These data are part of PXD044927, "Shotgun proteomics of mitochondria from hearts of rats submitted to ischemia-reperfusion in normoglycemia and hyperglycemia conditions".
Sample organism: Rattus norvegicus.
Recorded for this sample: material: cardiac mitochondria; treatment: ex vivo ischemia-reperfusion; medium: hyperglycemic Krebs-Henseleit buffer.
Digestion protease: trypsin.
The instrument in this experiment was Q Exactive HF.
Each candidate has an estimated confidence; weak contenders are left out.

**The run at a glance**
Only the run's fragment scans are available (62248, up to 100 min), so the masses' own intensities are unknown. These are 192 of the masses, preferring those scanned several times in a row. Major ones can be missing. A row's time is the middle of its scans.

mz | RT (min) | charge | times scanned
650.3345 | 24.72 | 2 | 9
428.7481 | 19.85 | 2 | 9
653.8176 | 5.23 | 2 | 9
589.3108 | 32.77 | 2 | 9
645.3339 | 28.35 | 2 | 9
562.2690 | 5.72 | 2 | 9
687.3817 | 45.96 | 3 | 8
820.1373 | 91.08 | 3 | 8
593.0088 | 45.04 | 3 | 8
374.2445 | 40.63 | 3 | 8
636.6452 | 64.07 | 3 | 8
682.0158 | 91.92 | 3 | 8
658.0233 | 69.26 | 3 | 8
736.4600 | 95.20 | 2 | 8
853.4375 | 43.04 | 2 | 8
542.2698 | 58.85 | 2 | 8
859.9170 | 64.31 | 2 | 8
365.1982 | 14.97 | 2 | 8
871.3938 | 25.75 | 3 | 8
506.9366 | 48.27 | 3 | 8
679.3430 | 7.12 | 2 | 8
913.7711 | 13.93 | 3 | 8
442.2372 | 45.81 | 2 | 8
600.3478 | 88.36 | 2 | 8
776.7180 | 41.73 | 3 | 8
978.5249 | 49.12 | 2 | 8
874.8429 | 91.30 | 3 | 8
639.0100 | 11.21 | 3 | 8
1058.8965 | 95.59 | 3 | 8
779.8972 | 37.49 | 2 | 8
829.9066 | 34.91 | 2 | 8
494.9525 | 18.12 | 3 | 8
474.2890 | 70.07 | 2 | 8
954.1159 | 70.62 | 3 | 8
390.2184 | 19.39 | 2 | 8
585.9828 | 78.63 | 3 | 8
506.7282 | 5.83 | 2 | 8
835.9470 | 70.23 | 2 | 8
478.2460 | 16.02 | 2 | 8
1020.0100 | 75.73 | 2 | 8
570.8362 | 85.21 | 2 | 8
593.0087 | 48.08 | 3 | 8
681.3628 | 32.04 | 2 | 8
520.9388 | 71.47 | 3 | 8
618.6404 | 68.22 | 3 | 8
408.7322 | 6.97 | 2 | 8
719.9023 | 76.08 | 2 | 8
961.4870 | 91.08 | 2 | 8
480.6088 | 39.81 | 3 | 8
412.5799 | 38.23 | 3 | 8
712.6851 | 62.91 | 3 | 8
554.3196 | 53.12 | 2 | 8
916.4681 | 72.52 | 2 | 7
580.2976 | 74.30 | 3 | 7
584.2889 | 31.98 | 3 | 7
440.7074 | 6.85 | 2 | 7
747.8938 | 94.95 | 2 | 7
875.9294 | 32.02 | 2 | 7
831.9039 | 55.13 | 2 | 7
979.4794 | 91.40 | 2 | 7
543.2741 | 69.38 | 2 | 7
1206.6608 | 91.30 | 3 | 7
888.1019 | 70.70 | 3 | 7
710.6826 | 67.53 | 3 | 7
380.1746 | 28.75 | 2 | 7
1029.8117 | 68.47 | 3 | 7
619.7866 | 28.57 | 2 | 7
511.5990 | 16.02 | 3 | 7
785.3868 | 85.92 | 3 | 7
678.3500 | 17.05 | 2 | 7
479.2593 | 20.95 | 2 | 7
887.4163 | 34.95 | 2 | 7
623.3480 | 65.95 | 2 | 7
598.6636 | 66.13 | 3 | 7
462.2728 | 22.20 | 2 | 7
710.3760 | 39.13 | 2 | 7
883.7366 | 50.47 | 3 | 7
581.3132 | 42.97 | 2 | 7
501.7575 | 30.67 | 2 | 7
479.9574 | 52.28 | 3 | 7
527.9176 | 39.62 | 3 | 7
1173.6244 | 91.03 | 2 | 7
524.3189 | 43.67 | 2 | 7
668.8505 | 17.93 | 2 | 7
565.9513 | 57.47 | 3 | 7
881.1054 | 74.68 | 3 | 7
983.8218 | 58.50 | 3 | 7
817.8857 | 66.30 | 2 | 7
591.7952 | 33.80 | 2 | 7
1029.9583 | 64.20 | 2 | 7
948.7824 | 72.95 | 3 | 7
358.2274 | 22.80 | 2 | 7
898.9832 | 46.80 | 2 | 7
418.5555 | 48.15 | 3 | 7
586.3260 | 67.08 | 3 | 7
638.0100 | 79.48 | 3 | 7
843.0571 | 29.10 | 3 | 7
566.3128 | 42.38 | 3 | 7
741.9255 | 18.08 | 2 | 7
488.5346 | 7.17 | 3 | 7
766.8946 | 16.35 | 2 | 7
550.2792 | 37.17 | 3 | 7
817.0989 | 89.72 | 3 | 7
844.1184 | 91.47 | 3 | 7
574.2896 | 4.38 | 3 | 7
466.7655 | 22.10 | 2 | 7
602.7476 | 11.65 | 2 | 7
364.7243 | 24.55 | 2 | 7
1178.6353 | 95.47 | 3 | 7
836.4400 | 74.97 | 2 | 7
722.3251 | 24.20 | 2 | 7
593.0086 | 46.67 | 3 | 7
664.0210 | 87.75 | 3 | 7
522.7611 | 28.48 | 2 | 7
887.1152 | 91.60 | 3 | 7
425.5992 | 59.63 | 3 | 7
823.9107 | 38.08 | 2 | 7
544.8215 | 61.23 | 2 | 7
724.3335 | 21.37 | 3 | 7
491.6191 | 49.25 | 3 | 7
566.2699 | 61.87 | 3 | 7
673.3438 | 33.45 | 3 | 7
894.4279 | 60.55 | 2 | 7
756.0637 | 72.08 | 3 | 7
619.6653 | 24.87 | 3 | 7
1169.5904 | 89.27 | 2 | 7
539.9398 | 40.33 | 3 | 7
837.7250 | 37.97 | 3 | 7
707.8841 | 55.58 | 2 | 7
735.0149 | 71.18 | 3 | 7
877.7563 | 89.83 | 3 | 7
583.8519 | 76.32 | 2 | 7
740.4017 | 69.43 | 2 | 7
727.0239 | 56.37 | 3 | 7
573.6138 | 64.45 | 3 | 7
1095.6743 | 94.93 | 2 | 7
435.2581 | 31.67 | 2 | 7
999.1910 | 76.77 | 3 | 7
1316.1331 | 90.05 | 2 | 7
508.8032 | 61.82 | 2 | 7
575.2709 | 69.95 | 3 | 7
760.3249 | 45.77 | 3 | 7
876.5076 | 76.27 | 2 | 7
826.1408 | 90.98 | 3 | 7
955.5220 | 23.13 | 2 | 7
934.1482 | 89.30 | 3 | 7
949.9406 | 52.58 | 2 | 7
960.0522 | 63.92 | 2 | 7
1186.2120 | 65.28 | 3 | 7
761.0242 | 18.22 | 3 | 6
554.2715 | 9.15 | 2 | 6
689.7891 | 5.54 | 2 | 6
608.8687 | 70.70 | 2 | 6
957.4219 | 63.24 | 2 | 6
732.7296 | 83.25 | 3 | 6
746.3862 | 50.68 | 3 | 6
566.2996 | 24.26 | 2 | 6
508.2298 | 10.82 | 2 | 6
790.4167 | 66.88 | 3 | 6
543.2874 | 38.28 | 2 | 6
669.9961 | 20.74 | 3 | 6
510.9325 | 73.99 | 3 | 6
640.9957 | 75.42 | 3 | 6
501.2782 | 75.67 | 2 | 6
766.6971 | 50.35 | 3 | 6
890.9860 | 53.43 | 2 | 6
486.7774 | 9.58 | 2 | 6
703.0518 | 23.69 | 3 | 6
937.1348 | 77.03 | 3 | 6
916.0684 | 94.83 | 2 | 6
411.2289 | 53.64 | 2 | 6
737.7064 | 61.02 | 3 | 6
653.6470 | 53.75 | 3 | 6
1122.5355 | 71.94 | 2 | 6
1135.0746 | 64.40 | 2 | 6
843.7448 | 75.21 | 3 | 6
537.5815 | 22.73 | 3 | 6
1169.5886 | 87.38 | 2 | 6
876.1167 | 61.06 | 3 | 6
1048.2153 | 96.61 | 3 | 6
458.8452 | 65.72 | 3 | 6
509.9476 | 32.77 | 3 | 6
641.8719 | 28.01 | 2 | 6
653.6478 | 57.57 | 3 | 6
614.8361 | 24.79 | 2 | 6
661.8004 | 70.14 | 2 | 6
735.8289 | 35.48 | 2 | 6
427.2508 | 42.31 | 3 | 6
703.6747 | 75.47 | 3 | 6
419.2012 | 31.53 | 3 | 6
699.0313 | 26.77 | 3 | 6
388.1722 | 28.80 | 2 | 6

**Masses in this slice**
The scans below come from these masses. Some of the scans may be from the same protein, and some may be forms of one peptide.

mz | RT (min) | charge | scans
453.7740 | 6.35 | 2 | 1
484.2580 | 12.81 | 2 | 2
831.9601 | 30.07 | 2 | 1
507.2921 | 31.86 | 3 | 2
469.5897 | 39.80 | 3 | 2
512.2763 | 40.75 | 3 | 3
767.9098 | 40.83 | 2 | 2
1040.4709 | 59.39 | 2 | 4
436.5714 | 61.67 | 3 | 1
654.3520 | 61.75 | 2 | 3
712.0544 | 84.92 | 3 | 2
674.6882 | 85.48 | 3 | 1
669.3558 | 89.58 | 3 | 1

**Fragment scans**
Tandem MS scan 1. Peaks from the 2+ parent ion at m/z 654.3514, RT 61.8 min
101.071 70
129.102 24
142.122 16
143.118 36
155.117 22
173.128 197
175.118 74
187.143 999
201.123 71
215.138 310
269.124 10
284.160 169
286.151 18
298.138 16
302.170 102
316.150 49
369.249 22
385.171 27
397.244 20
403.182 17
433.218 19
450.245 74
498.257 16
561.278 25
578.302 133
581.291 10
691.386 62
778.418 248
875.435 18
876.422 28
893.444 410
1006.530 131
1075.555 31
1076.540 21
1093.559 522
Peak assignments: [(101.071, "imm(Q)"), (173.128, "int LS-CO"), (175.118, "y1"), (187.143, "a2"), (201.123, "int LS"), (215.138, "b2"), (284.160, "b3-H2O"), (286.151, "y2-NH3"), (298.138, "int SID-H2O"), (302.170, "b3"), (316.150, "int SID"), (397.244, "b4-H2O"), (403.182, "int SIDS"), (433.218, "y3-NH3"), (450.245, "y3"), (561.278, "y4-NH3"), (578.302, "y4"), (691.386, "y5"), (778.418, "y6"), (875.435, "y7-H2O"), (876.422, "y7-NH3"), (893.444, "y7"), (1006.530, "y8"), (1075.555, "y9-H2O"), (1076.540, "y9-NH3"), (1093.559, "y9")]
Interpretation: TLSIDSIQFQR, confident

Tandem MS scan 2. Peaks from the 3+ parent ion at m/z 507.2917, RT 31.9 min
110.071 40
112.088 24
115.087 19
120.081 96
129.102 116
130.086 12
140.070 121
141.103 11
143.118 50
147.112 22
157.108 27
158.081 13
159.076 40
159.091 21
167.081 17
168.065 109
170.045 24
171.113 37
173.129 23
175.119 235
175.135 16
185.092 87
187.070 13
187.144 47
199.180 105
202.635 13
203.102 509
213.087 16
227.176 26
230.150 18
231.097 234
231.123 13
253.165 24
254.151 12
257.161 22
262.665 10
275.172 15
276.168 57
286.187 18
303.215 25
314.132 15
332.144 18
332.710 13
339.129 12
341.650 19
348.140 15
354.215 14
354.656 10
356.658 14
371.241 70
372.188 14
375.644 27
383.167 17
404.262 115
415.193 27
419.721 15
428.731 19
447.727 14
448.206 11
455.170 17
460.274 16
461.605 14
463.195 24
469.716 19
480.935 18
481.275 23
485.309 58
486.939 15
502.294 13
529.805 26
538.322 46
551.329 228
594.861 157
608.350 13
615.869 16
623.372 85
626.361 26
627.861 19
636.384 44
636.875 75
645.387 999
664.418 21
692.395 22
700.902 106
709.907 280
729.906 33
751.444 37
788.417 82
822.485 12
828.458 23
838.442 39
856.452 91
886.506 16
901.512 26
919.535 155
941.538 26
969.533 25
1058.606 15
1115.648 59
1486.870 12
Peak assignments: [(112.088, "imm(R-NH3)"), (120.081, "imm(F)"), (157.108, "y1-H2O"), (159.076, "int AS"), (175.119, "y1"), (202.635, "y3++"), (203.102, "a2"), (213.087, "b2-H2O"), (230.150, "int TK"), (231.097, "b2"), (276.168, "y4++"), (286.187, "y2-NH3"), (303.215, "y2"), (314.132, "b3-H2O"), (332.144, "b3"), (332.710, "y5++"), (371.241, "int TIR"), (404.262, "y3"), (419.721, "b8-H2O++"), (428.731, "b8++"), (460.274, "y8++"), (529.805, "y9-NH3++"), (538.322, "y9++"), (551.329, "y4"), (594.861, "y10++"), (636.384, "y11-H2O++"), (636.875, "y11-NH3++"), (645.387, "y11++"), (664.418, "y5"), (700.902, "y12-H2O++"), (709.907, "y12++"), (751.444, "y6"), (822.485, "y7"), (828.458, "a8"), (838.442, "b8-H2O"), (856.452, "b8"), (919.535, "y8"), (941.538, "a9"), (969.533, "b9"), (1058.606, "y9-NH3")]
Interpretation: TETIRPASIFTKR, confident

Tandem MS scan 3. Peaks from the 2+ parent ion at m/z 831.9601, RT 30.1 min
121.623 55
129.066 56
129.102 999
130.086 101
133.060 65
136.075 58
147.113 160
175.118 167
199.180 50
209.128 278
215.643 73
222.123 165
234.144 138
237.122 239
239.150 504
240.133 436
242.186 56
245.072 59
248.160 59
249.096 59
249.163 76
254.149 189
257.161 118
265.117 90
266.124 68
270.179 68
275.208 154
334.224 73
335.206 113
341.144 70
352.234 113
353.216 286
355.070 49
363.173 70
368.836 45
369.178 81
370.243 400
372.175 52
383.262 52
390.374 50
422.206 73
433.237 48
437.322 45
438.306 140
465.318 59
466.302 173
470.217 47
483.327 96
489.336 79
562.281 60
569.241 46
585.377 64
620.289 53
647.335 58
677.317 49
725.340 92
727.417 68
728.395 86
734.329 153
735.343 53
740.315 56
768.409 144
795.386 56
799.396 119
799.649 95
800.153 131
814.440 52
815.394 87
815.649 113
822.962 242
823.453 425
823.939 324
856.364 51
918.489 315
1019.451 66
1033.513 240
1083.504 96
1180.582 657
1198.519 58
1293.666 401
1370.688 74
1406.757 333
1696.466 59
Peak assignments: [(129.102, "y1-H2O"), (130.086, "y1-NH3"), (147.113, "y1"), (239.150, "b2-H2O"), (240.133, "b2-NH3"), (242.186, "int KL"), (257.161, "b2"), (275.208, "y2"), (352.234, "b3-H2O"), (353.216, "b3-NH3"), (370.243, "b3"), (465.318, "b4-H2O"), (466.302, "b4-NH3"), (483.327, "b4"), (489.336, "y4"), (647.335, "y11++"), (727.417, "b6-H2O"), (728.395, "b6-NH3"), (823.453, "precursor-NH3++"), (918.489, "y8"), (1033.513, "y9"), (1180.582, "y10"), (1293.666, "y11"), (1370.688, "b12-H2O"), (1406.757, "y12")]
Interpretation: QKLIFDGNEETLKK, confident

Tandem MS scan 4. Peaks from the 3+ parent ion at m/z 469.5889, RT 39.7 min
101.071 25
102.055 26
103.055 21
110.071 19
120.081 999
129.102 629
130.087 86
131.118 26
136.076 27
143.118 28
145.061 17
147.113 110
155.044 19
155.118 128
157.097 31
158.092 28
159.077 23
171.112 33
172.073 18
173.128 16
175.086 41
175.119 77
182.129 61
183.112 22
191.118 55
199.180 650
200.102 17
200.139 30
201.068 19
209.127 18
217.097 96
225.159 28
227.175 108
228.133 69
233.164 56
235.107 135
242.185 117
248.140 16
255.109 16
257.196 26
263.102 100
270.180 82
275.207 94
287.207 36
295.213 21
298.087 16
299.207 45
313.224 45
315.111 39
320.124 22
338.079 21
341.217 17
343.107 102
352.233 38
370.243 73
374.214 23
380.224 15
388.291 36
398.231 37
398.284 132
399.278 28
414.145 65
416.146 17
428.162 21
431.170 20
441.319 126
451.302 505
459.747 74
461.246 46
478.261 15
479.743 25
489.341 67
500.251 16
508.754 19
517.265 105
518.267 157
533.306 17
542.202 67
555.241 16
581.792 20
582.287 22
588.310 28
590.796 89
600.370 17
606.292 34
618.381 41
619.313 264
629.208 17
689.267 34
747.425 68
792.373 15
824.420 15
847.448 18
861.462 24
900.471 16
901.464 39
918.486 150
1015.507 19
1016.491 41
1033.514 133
Against scan 3, this peptide measures about 256.16 Da lighter. Recurring here: scan 3's y1, y2, y4, y8 and y9.
Peak assignments: [(102.055, "imm(E)"), (120.081, "imm(F)"), (129.102, "y1-H2O"), (130.087, "y1-NH3"), (147.113, "y1"), (172.073, "int GN"), (199.180, "a2"), (227.175, "b2"), (235.107, "int FD-CO"), (242.185, "int LK"), (257.196, "y2-H2O"), (263.102, "int FD"), (275.207, "y2"), (320.124, "int FDG"), (374.214, "y6++"), (388.291, "y3"), (459.747, "y8++"), (489.341, "y4"), (517.265, "y9++"), (581.792, "y10-H2O++"), (582.287, "y10-NH3++"), (590.796, "y10++"), (600.370, "y5-H2O"), (618.381, "y5"), (747.425, "y6"), (861.462, "y7"), (900.471, "y8-H2O"), (901.464, "y8-NH3"), (918.486, "y8"), (1015.507, "y9-H2O"), (1016.491, "y9-NH3"), (1033.514, "y9")]
Interpretation: LIFDGNEETLKK, confident
Another precursor seems to contribute: NC[Nethylmaleimide]AQFVTGSQAR (3+, m/z 469.55): y1 175.119, b2 343.107, b3 414.145, y4 461.246, y5 518.267, b4 542.202, y6 619.313, b5 689.267

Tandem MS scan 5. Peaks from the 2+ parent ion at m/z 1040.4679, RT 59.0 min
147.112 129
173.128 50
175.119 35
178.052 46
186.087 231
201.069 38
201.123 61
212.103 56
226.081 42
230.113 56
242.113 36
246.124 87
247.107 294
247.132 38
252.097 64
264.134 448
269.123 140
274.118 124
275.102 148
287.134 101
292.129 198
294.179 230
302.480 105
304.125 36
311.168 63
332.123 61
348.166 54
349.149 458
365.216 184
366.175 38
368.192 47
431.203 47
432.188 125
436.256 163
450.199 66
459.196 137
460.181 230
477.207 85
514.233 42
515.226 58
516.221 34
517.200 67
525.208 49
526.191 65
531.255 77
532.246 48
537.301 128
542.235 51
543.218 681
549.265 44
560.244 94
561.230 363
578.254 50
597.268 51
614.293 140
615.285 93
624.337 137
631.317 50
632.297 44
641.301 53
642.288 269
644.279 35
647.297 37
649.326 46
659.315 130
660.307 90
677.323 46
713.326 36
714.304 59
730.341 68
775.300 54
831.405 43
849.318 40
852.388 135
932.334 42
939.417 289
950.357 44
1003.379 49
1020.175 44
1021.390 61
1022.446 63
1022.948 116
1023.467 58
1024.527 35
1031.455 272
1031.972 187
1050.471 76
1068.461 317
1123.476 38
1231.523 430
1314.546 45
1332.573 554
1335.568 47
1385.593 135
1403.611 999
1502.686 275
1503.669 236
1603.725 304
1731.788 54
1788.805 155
Peak assignments: [(147.112, "y1"), (173.128, "int TV-CO"), (186.087, "int GQ"), (201.123, "int TV"), (212.103, "int QT-H2O"), (230.113, "int QT"), (264.134, "a2"), (269.123, "int GQT-H2O"), (274.118, "b2-H2O"), (275.102, "b2-NH3"), (287.134, "int GQT"), (292.129, "b2"), (294.179, "y2"), (332.123, "b3-NH3"), (349.149, "b3"), (365.216, "y3"), (436.256, "y4"), (450.199, "int YGQT"), (459.196, "b4-H2O"), (460.181, "b4-NH3"), (477.207, "b4"), (537.301, "y5"), (560.244, "b5-H2O"), (561.230, "b5-NH3"), (578.254, "b5"), (624.337, "y6"), (649.326, "a6"), (659.315, "b6-H2O"), (677.323, "b6"), (852.388, "y7"), (939.417, "y8"), (1031.455, "precursor-H2O++"), (1068.461, "y9"), (1231.523, "y10"), (1332.573, "y11"), (1385.593, "y12-H2O"), (1403.611, "y12"), (1502.686, "y13"), (1603.725, "y14"), (1731.788, "y15"), (1788.805, "y16")]
Interpretation: QYGQTVATYESC[Nethylmaleimide]STAAFK, confident

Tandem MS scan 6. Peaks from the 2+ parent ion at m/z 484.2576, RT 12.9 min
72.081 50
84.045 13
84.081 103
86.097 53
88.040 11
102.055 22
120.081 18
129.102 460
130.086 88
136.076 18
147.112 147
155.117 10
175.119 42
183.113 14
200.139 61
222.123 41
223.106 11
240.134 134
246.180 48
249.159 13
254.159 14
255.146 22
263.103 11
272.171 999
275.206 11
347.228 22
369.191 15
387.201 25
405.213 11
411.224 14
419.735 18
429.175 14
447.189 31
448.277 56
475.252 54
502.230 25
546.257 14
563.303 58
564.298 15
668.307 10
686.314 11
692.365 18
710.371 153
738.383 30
Peak assignments: [(72.081, "imm(V)"), (84.045, "imm(E-H2O)"), (84.081, "imm(K-NH3)"), (88.040, "imm(D)"), (102.055, "a1"), (120.081, "imm(F)"), (129.102, "y1-H2O"), (130.086, "y1-NH3"), (147.112, "y1"), (240.134, "b2-H2O"), (246.180, "y2"), (347.228, "y3"), (387.201, "b3-H2O"), (405.213, "b3"), (411.224, "y7-NH3++"), (419.735, "y7++"), (448.277, "y4"), (475.252, "precursor-H2O++"), (502.230, "b4-H2O"), (563.303, "y5"), (692.365, "y6-H2O"), (710.371, "y6")]
Interpretation: EKFDTTVK, confident

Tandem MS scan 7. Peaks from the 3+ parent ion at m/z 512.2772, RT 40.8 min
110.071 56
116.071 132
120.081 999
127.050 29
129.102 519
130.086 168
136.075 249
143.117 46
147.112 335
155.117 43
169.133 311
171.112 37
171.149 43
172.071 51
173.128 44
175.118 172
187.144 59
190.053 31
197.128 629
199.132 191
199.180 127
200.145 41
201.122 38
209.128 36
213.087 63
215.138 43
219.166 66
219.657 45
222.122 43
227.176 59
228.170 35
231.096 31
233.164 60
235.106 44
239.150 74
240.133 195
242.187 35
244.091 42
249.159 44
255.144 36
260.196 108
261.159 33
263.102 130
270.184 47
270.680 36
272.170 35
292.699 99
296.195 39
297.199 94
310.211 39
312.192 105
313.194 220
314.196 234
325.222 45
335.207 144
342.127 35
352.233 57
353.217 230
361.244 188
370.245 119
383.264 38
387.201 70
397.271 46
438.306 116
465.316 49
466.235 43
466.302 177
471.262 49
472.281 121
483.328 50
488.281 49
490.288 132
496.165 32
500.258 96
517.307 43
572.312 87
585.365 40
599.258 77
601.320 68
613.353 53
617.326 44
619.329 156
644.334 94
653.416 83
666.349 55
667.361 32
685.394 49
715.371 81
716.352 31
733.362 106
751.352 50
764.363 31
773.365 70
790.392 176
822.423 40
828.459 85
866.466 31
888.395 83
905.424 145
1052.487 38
Relative to scan 3, this peptide measures about 128.10 Da lighter. Shared peaks include that scan's b3, b4 and y1. Shifted by that mass: that scan's y4 to 361.244 (y3 here), y8 to 790.392 (y7 here), y9 to 905.424 (y8 here), y10 to 1052.487 (y9 here).
Peak assignments: [(120.081, "b2-H2O++"), (129.102, "y1-H2O"), (130.086, "y1-NH3"), (147.112, "y1"), (233.164, "b4-H2O++"), (239.150, "b2-H2O"), (240.133, "b2-NH3"), (242.187, "y2-H2O"), (260.196, "y2"), (352.233, "b3-H2O"), (353.217, "b3-NH3"), (361.244, "y3"), (370.245, "b3"), (465.316, "b4-H2O"), (466.302, "b4-NH3"), (483.328, "b4"), (490.288, "y4"), (601.320, "y5-H2O"), (619.329, "y5"), (716.352, "y6-NH3"), (773.365, "y7-NH3"), (790.392, "y7"), (888.395, "y8-NH3"), (905.424, "y8"), (1052.487, "y9")]
Interpretation: QKLIFDGNEETLK, confident

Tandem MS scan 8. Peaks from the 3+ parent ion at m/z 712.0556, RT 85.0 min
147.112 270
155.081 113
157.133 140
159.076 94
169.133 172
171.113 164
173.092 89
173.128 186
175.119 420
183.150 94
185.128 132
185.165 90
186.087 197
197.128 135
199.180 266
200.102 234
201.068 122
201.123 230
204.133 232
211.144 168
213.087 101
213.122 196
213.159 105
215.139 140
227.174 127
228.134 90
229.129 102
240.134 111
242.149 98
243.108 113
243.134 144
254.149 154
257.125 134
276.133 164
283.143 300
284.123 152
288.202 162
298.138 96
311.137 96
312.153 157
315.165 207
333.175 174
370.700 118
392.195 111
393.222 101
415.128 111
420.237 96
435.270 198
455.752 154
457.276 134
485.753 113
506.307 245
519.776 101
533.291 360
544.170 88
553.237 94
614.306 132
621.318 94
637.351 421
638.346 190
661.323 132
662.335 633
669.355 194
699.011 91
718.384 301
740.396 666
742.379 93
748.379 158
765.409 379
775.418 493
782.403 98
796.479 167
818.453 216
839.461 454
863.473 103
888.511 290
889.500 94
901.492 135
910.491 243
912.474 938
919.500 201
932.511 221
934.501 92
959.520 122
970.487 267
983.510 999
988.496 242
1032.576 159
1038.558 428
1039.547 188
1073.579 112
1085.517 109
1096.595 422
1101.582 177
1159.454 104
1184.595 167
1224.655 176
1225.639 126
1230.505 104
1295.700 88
Peak assignments: [(175.119, "y1"), (240.134, "b2-NH3"), (242.149, "int AVA"), (284.123, "int PDA"), (288.202, "y2"), (370.700, "b7++"), (420.237, "b8++"), (435.270, "y3"), (455.752, "b9++"), (457.276, "b4"), (506.307, "y4"), (519.776, "b10++"), (637.351, "y5"), (669.355, "b6"), (740.396, "b7"), (748.379, "y6-NH3"), (765.409, "y6"), (782.403, "y14-NH3++"), (839.461, "b8"), (910.491, "b9"), (912.474, "y7"), (983.510, "y8"), (1038.558, "b10"), (1096.595, "y9"), (1224.655, "y10"), (1295.700, "y11")]
Interpretation: KQLSPDAVAQLAFQMAFLR, confident
Another precursor seems to contribute: GAGAYIC[Nethylmaleimide]GEETALIESIEGK (3+, m/z 712.68): y1 147.112, b3 186.087, y2 204.133, b4 257.125, y3 333.175, y5 533.291, y6 662.335, y7 775.418

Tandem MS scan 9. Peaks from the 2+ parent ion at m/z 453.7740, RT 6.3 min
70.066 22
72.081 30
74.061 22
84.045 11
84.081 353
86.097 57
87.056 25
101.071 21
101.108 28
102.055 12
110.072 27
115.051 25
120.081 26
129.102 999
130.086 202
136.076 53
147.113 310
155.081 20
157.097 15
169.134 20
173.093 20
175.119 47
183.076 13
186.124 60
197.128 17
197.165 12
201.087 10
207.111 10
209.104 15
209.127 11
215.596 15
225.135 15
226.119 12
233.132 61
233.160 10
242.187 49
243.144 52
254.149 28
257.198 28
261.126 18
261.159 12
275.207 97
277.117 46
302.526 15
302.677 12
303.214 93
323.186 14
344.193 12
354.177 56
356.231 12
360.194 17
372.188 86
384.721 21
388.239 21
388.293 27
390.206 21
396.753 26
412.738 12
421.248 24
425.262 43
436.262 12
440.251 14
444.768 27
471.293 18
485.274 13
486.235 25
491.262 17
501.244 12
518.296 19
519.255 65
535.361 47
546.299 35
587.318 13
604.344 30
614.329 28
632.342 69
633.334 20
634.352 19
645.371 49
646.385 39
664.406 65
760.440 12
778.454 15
Peak assignments: [(84.045, "imm(E-H2O)"), (84.081, "imm(K-NH3)"), (86.097, "imm(L/I)"), (87.056, "a2"), (101.108, "imm(K)"), (102.055, "imm(E)"), (115.051, "b2"), (120.081, "imm(F)"), (129.102, "y1-H2O"), (130.086, "y1-NH3"), (147.113, "y1"), (225.135, "b3-H2O"), (226.119, "b3-NH3"), (243.144, "b3"), (257.198, "y2-H2O"), (275.207, "y2"), (344.193, "a4"), (354.177, "b4-H2O"), (372.188, "b4"), (388.239, "y6-NH3++"), (388.293, "y3"), (396.753, "y6++"), (425.262, "y7++"), (444.768, "precursor-H2O++"), (491.262, "a5"), (501.244, "b5-H2O"), (518.296, "int KEFL"), (519.255, "b5"), (535.361, "y4"), (604.344, "a6"), (614.329, "b6-H2O"), (632.342, "b6"), (646.385, "y5-H2O"), (664.406, "y5"), (760.440, "b7")]
Interpretation: GGKEFLKK, confident

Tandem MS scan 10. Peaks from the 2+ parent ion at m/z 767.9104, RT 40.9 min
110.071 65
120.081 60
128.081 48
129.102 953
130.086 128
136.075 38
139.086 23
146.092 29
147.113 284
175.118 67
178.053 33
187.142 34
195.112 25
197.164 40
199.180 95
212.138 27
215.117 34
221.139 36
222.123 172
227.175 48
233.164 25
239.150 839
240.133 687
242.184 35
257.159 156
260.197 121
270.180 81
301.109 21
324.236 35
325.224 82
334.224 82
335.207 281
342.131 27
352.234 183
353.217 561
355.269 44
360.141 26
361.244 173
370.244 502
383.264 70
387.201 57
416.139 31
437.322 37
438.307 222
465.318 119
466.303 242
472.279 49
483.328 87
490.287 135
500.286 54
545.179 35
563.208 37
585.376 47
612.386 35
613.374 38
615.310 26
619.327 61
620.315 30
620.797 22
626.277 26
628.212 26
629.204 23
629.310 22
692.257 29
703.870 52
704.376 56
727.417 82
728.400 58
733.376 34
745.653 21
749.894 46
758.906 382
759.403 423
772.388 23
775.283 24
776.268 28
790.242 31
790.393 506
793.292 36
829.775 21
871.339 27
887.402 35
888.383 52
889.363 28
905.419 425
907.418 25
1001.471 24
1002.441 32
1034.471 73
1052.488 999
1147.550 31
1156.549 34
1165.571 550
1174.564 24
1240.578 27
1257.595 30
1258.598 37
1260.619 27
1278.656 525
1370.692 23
The same neutral mass as scan 7, at another charge and at about the same time. Recurring here: that scan's y1, y2, y3, y4, y5, y7, y8 and y9.
Peak assignments: [(120.081, "imm(F)"), (129.102, "y1-H2O"), (130.086, "y1-NH3"), (147.113, "y1"), (199.180, "int LI-CO"), (227.175, "int LI"), (239.150, "b2-H2O"), (240.133, "b2-NH3"), (242.184, "y2-H2O"), (257.159, "b2"), (260.197, "y2"), (342.131, "int EET-H2O"), (352.234, "b3-H2O"), (353.217, "b3-NH3"), (355.269, "int KLI"), (360.141, "int EET"), (361.244, "y3"), (370.244, "b3"), (416.139, "int DGNE"), (465.318, "b4-H2O"), (466.303, "b4-NH3"), (472.279, "y4-H2O"), (483.328, "b4"), (490.287, "y4"), (612.386, "b5-H2O"), (613.374, "b5-NH3"), (619.327, "y5"), (629.310, "b11-H2O++"), (727.417, "b6-H2O"), (728.400, "b6-NH3"), (733.376, "y6"), (758.906, "precursor-H2O++"), (759.403, "precursor-H2O++ isotope"), (772.388, "y7-H2O"), (790.393, "y7"), (887.402, "y8-H2O"), (905.419, "y8"), (1034.471, "y9-H2O"), (1052.488, "y9"), (1165.571, "y10"), (1174.564, "b10"), (1258.598, "b11-NH3"), (1278.656, "y11"), (1370.692, "b12-H2O")]
Interpretation: QKLIFDGNEETLK, confident

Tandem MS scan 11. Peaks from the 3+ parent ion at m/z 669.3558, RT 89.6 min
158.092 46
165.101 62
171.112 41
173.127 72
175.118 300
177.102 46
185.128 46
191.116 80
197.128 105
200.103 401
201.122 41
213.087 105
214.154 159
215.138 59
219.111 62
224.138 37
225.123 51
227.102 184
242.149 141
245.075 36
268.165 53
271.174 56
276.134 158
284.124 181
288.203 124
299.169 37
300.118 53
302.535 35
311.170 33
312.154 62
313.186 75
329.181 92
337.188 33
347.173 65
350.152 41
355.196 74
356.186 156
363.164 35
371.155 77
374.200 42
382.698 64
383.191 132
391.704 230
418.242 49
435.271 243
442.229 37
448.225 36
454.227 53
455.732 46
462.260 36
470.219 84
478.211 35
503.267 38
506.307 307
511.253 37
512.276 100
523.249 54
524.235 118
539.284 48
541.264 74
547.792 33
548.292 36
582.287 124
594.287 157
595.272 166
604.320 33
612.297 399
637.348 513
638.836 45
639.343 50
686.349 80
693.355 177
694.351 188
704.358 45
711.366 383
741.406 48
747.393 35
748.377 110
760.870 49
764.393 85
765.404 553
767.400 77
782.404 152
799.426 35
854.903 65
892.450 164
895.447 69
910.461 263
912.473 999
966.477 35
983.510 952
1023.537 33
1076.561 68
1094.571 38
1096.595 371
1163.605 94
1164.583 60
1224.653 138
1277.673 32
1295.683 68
Against scan 8, this peptide measures about 128.10 Da lighter. Recurring here: scan 8's y4, y5, y6, y7, y8, y9, y10 and y11. Moved by the same mass: scan 8's b4 to 329.181 (b3 here), b6 to 541.264 (b5 here), b7 to 612.297 (b6 here), b8 to 711.366 (b7 here), b9 to 782.404 (b8 here).
Peak assignments: [(158.092, "y1-NH3"), (171.112, "int AV"), (173.127, "int LS-CO"), (175.118, "y1"), (185.128, "int LA"), (191.116, "int AF-CO"), (200.103, "int AQ"), (201.122, "int LS"), (213.087, "int PD"), (214.154, "a2"), (219.111, "int AF"), (224.138, "b2-H2O"), (225.123, "b2-NH3"), (242.149, "b2"), (271.174, "y2-NH3"), (276.134, "int FQ"), (284.124, "int PDA"), (288.203, "y2"), (299.169, "int VAQ"), (300.118, "int SPD"), (311.170, "b3-H2O"), (312.154, "b3-NH3"), (313.186, "int AQL"), (329.181, "b3"), (347.173, "int AFQ"), (350.152, "int MAF"), (371.155, "int SPDA"), (383.191, "int PDAV"), (418.242, "y3-NH3"), (435.271, "y3"), (448.225, "y7-NH3++"), (454.227, "int PDAVA"), (478.211, "int AFQM"), (506.307, "y4"), (523.249, "b5-H2O"), (524.235, "b5-NH3"), (541.264, "b5"), (582.287, "int PDAVAQ"), (594.287, "b6-H2O"), (595.272, "b6-NH3"), (604.320, "y10-NH3++"), (612.297, "b6"), (637.348, "y5"), (693.355, "b7-H2O"), (711.366, "b7"), (748.377, "y6-NH3"), (764.393, "b8-H2O"), (765.404, "y6"), (782.404, "b8"), (892.450, "b9-H2O"), (895.447, "y7-NH3"), (910.461, "b9"), (912.473, "y7"), (966.477, "y8-NH3"), (983.510, "y8"), (1023.537, "b10"), (1076.561, "b11-H2O"), (1096.595, "y9"), (1224.653, "y10"), (1295.683, "y11")]
Interpretation: QLSPDAVAQLAFQMAFLR, confident

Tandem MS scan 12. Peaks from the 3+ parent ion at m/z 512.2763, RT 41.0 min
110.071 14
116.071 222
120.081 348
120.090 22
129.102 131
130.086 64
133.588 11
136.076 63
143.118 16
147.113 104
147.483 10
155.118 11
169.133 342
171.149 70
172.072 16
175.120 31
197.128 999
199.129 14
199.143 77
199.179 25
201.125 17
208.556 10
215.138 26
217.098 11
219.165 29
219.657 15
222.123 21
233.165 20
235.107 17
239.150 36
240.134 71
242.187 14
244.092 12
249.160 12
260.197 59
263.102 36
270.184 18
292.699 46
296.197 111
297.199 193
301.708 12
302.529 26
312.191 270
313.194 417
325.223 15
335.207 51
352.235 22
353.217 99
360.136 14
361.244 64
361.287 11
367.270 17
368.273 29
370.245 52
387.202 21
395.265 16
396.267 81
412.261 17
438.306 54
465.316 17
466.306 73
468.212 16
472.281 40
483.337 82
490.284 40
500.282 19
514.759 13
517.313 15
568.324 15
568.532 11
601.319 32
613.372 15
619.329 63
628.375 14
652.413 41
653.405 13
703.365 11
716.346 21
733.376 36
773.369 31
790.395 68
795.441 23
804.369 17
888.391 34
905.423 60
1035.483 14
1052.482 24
The same neutral mass as scan 10, at another charge and at about the same time. Recurring here: scan 10's y2, y3, y4, y5, y6, y7, y8 and y9.
Peak assignments: [(120.081, "b2-H2O++"), (129.102, "y1-H2O"), (130.086, "y1-NH3"), (147.113, "y1"), (233.165, "b4-H2O++"), (239.150, "b2-H2O"), (240.134, "b2-NH3"), (242.187, "y2-H2O"), (260.197, "y2"), (352.235, "b3-H2O"), (353.217, "b3-NH3"), (361.244, "y3"), (370.245, "b3"), (465.316, "b4-H2O"), (466.306, "b4-NH3"), (472.281, "y4-H2O"), (490.284, "y4"), (514.759, "b9-NH3++"), (601.319, "y5-H2O"), (613.372, "b5-NH3"), (619.329, "y5"), (716.346, "y6-NH3"), (733.376, "y6"), (773.369, "y7-NH3"), (790.395, "y7"), (888.391, "y8-NH3"), (905.423, "y8"), (1052.482, "y9")]
Interpretation: QKLIFDGNEETLK, confident

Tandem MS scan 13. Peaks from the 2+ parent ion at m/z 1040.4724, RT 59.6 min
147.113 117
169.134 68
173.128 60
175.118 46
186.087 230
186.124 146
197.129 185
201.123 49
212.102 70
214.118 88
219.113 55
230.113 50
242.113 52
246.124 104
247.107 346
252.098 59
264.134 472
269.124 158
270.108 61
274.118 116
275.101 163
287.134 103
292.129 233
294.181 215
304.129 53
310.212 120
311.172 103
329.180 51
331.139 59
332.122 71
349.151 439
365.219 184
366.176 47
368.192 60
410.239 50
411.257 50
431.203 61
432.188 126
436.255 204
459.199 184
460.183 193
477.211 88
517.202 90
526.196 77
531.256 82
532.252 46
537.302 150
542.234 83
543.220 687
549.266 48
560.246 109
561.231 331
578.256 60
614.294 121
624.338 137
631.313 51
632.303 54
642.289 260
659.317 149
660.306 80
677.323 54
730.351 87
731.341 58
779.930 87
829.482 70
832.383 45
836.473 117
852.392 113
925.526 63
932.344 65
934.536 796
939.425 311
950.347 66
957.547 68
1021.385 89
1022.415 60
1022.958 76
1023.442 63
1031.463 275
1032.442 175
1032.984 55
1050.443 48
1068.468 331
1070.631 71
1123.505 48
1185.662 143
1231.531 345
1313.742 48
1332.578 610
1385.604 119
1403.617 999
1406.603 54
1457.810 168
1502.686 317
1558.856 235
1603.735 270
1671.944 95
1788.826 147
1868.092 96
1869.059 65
Same precursor as scan 5. The peaks in common include that scan's y8, y9, y10, y11, y12, y13, y14 and y16.
Peak assignments: [(147.113, "y1"), (173.128, "int TV-CO"), (186.087, "int GQ"), (201.123, "int TV"), (212.102, "int QT-H2O"), (219.113, "int AF"), (230.113, "int QT"), (264.134, "a2"), (269.124, "int GQT-H2O"), (274.118, "b2-H2O"), (275.101, "b2-NH3"), (287.134, "int GQT"), (292.129, "b2"), (294.181, "y2"), (311.172, "int QTV-H2O"), (329.180, "int QTV"), (331.139, "b3-H2O"), (332.122, "b3-NH3"), (349.151, "b3"), (365.219, "y3"), (436.255, "y4"), (459.199, "b4-H2O"), (460.183, "b4-NH3"), (477.211, "b4"), (537.302, "y5"), (560.246, "b5-H2O"), (561.231, "b5-NH3"), (578.256, "b5"), (624.338, "y6"), (659.317, "b6-H2O"), (660.306, "b6-NH3"), (677.323, "b6"), (730.351, "b7-H2O"), (731.341, "b7-NH3"), (832.383, "b8-NH3"), (852.392, "y7"), (939.425, "y8"), (1031.463, "precursor-H2O++"), (1068.468, "y9"), (1123.505, "b10-H2O"), (1231.531, "y10"), (1332.578, "y11"), (1385.604, "y12-H2O"), (1403.617, "y12"), (1502.686, "y13"), (1603.735, "y14"), (1788.826, "y16")]
Interpretation: QYGQTVATYESC[Nethylmaleimide]STAAFK, confident

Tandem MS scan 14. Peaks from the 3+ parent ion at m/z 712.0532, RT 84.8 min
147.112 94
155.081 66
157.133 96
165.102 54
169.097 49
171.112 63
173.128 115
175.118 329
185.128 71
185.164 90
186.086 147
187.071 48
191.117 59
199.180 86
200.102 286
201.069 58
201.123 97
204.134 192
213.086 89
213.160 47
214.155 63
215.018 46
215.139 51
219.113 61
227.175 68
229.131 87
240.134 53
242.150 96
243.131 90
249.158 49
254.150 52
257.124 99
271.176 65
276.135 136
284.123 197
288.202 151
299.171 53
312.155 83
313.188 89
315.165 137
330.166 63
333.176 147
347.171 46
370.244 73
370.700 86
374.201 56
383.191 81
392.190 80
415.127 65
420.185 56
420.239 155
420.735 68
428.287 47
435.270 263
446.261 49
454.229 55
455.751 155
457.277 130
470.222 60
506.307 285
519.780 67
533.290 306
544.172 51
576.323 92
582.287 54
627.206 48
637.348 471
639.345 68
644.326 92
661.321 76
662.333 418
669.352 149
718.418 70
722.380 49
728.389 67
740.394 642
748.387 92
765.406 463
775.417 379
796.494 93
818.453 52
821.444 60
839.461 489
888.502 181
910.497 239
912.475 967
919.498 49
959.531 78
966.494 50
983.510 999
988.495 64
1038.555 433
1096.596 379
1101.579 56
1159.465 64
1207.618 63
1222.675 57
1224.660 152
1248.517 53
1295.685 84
Same precursor as scan 8 and at about the same time. Recurring here: that scan's y4, y5, y6, y7, y8, y9, y10 and y11.
Peak assignments: [(157.133, "int LA-CO"), (171.112, "int AV"), (173.128, "int LS-CO"), (175.118, "y1"), (185.128, "int LA"), (187.071, "int DA"), (191.117, "int AF-CO"), (200.102, "int AQ"), (201.123, "int LS"), (213.086, "int PD"), (214.155, "int QL-CO"), (219.113, "int AF"), (240.134, "b2-NH3"), (242.150, "int QL"), (271.176, "y2-NH3"), (276.135, "int FQ"), (284.123, "int PDA"), (288.202, "y2"), (299.171, "int VAQ"), (313.188, "int AQL"), (347.171, "int AFQ"), (370.244, "b3"), (370.700, "b7++"), (383.191, "int PDAV"), (435.270, "y3"), (454.229, "int PDAVA"), (455.751, "b9++"), (457.277, "b4"), (506.307, "y4"), (519.780, "b10++"), (576.323, "b11++"), (582.287, "int PDAVAQ"), (637.348, "y5"), (669.352, "b6"), (722.380, "b7-H2O"), (740.394, "b7"), (765.406, "y6"), (821.444, "b8-H2O"), (839.461, "b8"), (910.497, "b9"), (912.475, "y7"), (983.510, "y8"), (1038.555, "b10"), (1096.596, "y9"), (1207.618, "y10-NH3"), (1222.675, "b12"), (1224.660, "y10"), (1295.685, "y11")]
Interpretation: KQLSPDAVAQLAFQMAFLR, confident
Another precursor seems to contribute: GAGAYIC[Nethylmaleimide]GEETALIESIEGK (3+, m/z 712.68): y1 147.112, b3 186.086, y2 204.134, b4 257.124, y3 333.176, b5 420.185, y4 446.261, y5 533.290, y6 662.333, y7 775.417, y8 888.502, b12 1248.517

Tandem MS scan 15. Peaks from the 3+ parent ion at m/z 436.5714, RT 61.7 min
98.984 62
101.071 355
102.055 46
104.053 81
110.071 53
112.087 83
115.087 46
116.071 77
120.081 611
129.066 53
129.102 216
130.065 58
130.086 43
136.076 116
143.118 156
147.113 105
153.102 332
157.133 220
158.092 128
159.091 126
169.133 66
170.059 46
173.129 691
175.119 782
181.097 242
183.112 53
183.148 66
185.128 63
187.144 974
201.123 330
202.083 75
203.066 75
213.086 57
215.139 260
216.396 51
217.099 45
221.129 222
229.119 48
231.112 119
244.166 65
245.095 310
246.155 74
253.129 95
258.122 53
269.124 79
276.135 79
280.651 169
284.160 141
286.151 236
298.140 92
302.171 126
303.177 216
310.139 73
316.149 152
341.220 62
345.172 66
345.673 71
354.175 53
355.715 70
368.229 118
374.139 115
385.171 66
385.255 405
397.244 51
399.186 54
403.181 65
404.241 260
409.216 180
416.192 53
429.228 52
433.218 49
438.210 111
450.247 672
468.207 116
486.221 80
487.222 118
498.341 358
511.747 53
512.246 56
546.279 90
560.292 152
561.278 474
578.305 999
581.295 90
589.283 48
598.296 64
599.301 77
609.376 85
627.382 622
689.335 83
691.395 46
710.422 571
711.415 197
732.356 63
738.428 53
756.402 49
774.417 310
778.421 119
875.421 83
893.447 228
The same neutral mass as scan 1, in a different charge state and at about the same time. The peaks in common include that scan's b2, b3, y1, y3, y4, y5, y6 and y7.
Peak assignments: [(101.071, "imm(Q)"), (112.087, "imm(R-NH3)"), (120.081, "imm(F)"), (158.092, "y1-NH3"), (175.119, "y1"), (187.144, "a2"), (215.139, "b2"), (284.160, "b3-H2O"), (286.151, "y2-NH3"), (298.140, "int SID-H2O"), (302.171, "b3"), (303.177, "y2"), (316.149, "int SID"), (397.244, "b4-H2O"), (403.181, "int SIDS"), (433.218, "y3-NH3"), (450.247, "y3"), (560.292, "y4-H2O"), (561.278, "y4-NH3"), (578.305, "y4"), (599.301, "b6-H2O"), (691.395, "y5"), (778.421, "y6"), (893.447, "y7")]
Interpretation: TLSIDSIQFQR, confident

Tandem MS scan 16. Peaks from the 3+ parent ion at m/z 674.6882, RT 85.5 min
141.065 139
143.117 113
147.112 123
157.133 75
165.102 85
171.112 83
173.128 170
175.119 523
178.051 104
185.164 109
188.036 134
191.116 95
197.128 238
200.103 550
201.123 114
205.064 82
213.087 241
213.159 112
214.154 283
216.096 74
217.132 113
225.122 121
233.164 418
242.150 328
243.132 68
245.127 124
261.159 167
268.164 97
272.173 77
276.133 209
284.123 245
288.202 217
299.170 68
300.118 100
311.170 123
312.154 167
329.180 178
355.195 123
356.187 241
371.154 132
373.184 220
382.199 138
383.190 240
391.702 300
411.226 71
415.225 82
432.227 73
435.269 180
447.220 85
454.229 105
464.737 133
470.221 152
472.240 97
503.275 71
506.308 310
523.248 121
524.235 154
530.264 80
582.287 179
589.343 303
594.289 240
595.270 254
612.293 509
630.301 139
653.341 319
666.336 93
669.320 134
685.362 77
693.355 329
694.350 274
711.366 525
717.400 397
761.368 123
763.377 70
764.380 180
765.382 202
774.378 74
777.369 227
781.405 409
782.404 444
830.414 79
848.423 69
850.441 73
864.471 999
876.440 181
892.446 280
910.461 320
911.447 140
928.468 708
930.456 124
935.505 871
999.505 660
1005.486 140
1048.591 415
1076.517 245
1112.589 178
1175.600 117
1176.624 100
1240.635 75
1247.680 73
Against scan 11, the neutral mass is about 16.00 Da heavier. Recurring here: that scan's b6, b7, b8, b9, y1, y2, y3 and y4. Moved by the same mass: scan 11's y5 to 653.341, y6 to 781.405, y7 to 928.468, y8 to 999.505, y9 to 1112.589.
Peak assignments: [(143.117, "int AV-CO"), (171.112, "int AV"), (173.128, "int LS-CO"), (175.119, "y1"), (200.103, "int AQ"), (201.123, "int LS"), (213.087, "int PD"), (214.154, "a2"), (225.122, "b2-NH3"), (242.150, "b2"), (276.133, "int FQ"), (284.123, "int PDA"), (288.202, "y2"), (299.170, "int VAQ"), (300.118, "int SPD"), (311.170, "b3-H2O"), (312.154, "b3-NH3"), (329.180, "b3"), (371.154, "int SPDA"), (383.190, "int PDAV"), (435.269, "y3"), (454.229, "int PDAVA"), (464.737, "y7++"), (506.308, "y4"), (523.248, "b5-H2O"), (524.235, "b5-NH3"), (582.287, "int PDAVAQ"), (589.343, "y5-CH4SO"), (594.289, "b6-H2O"), (595.270, "b6-NH3"), (612.293, "b6"), (653.341, "y5"), (693.355, "b7-H2O"), (711.366, "b7"), (717.400, "y6-CH4SO"), (765.382, "b8-NH3"), (781.405, "y6"), (782.404, "b8"), (864.471, "y7-CH4SO"), (892.446, "b9-H2O"), (910.461, "b9"), (911.447, "y7-NH3"), (928.468, "y7"), (935.505, "y8-CH4SO"), (999.505, "y8"), (1048.591, "y9-CH4SO"), (1112.589, "y9"), (1240.635, "y10"), (1247.680, "y11-CH4SO")]
Interpretation: QLSPDAVAQLAFQM[Oxidation]AFLR, confident
Another precursor seems to contribute: FLSQPFQVAEVFTGHMGK (3+, m/z 675.01): y1 147.112, b2 261.159, y6 630.301, y7 777.369, b7 848.423, y8 876.440, y9 1005.486, y10 1076.517

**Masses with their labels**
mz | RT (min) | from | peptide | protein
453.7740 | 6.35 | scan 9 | GGKEFLKK | Cpt2
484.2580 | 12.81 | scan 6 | EKFDTTVK | Cpt2
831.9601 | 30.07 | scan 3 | QKLIFDGNEETLKK | Cpt2
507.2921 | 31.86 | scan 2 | TETIRPASIFTKR | Cpt2
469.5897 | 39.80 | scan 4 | LIFDGNEETLKK | Cpt2
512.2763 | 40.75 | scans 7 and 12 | QKLIFDGNEETLK | Cpt2
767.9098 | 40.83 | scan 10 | QKLIFDGNEETLK | Cpt2
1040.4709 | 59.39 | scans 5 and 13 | QYGQTVATYESC[Nethylmaleimide]STAAFK | Cpt2
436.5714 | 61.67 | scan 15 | TLSIDSIQFQR | Cpt2
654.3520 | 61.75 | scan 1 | TLSIDSIQFQR | Cpt2
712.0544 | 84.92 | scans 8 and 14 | KQLSPDAVAQLAFQMAFLR | Cpt2
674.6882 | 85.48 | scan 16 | QLSPDAVAQLAFQM[Oxidation]AFLR | Cpt2
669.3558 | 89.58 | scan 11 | QLSPDAVAQLAFQMAFLR | Cpt2

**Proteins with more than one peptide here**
- Scans 1, 2, 3, 4, 5, 6, 7, 8, 9, 10, 11, 12, 13, 14, 15 and 16: 10 peptides of Carnitine O-palmitoyltransferase 2, mitochondrial (Cpt2, P18886). These scans cover residues 304-317, 432-495 and 499-511 of its 658 residues.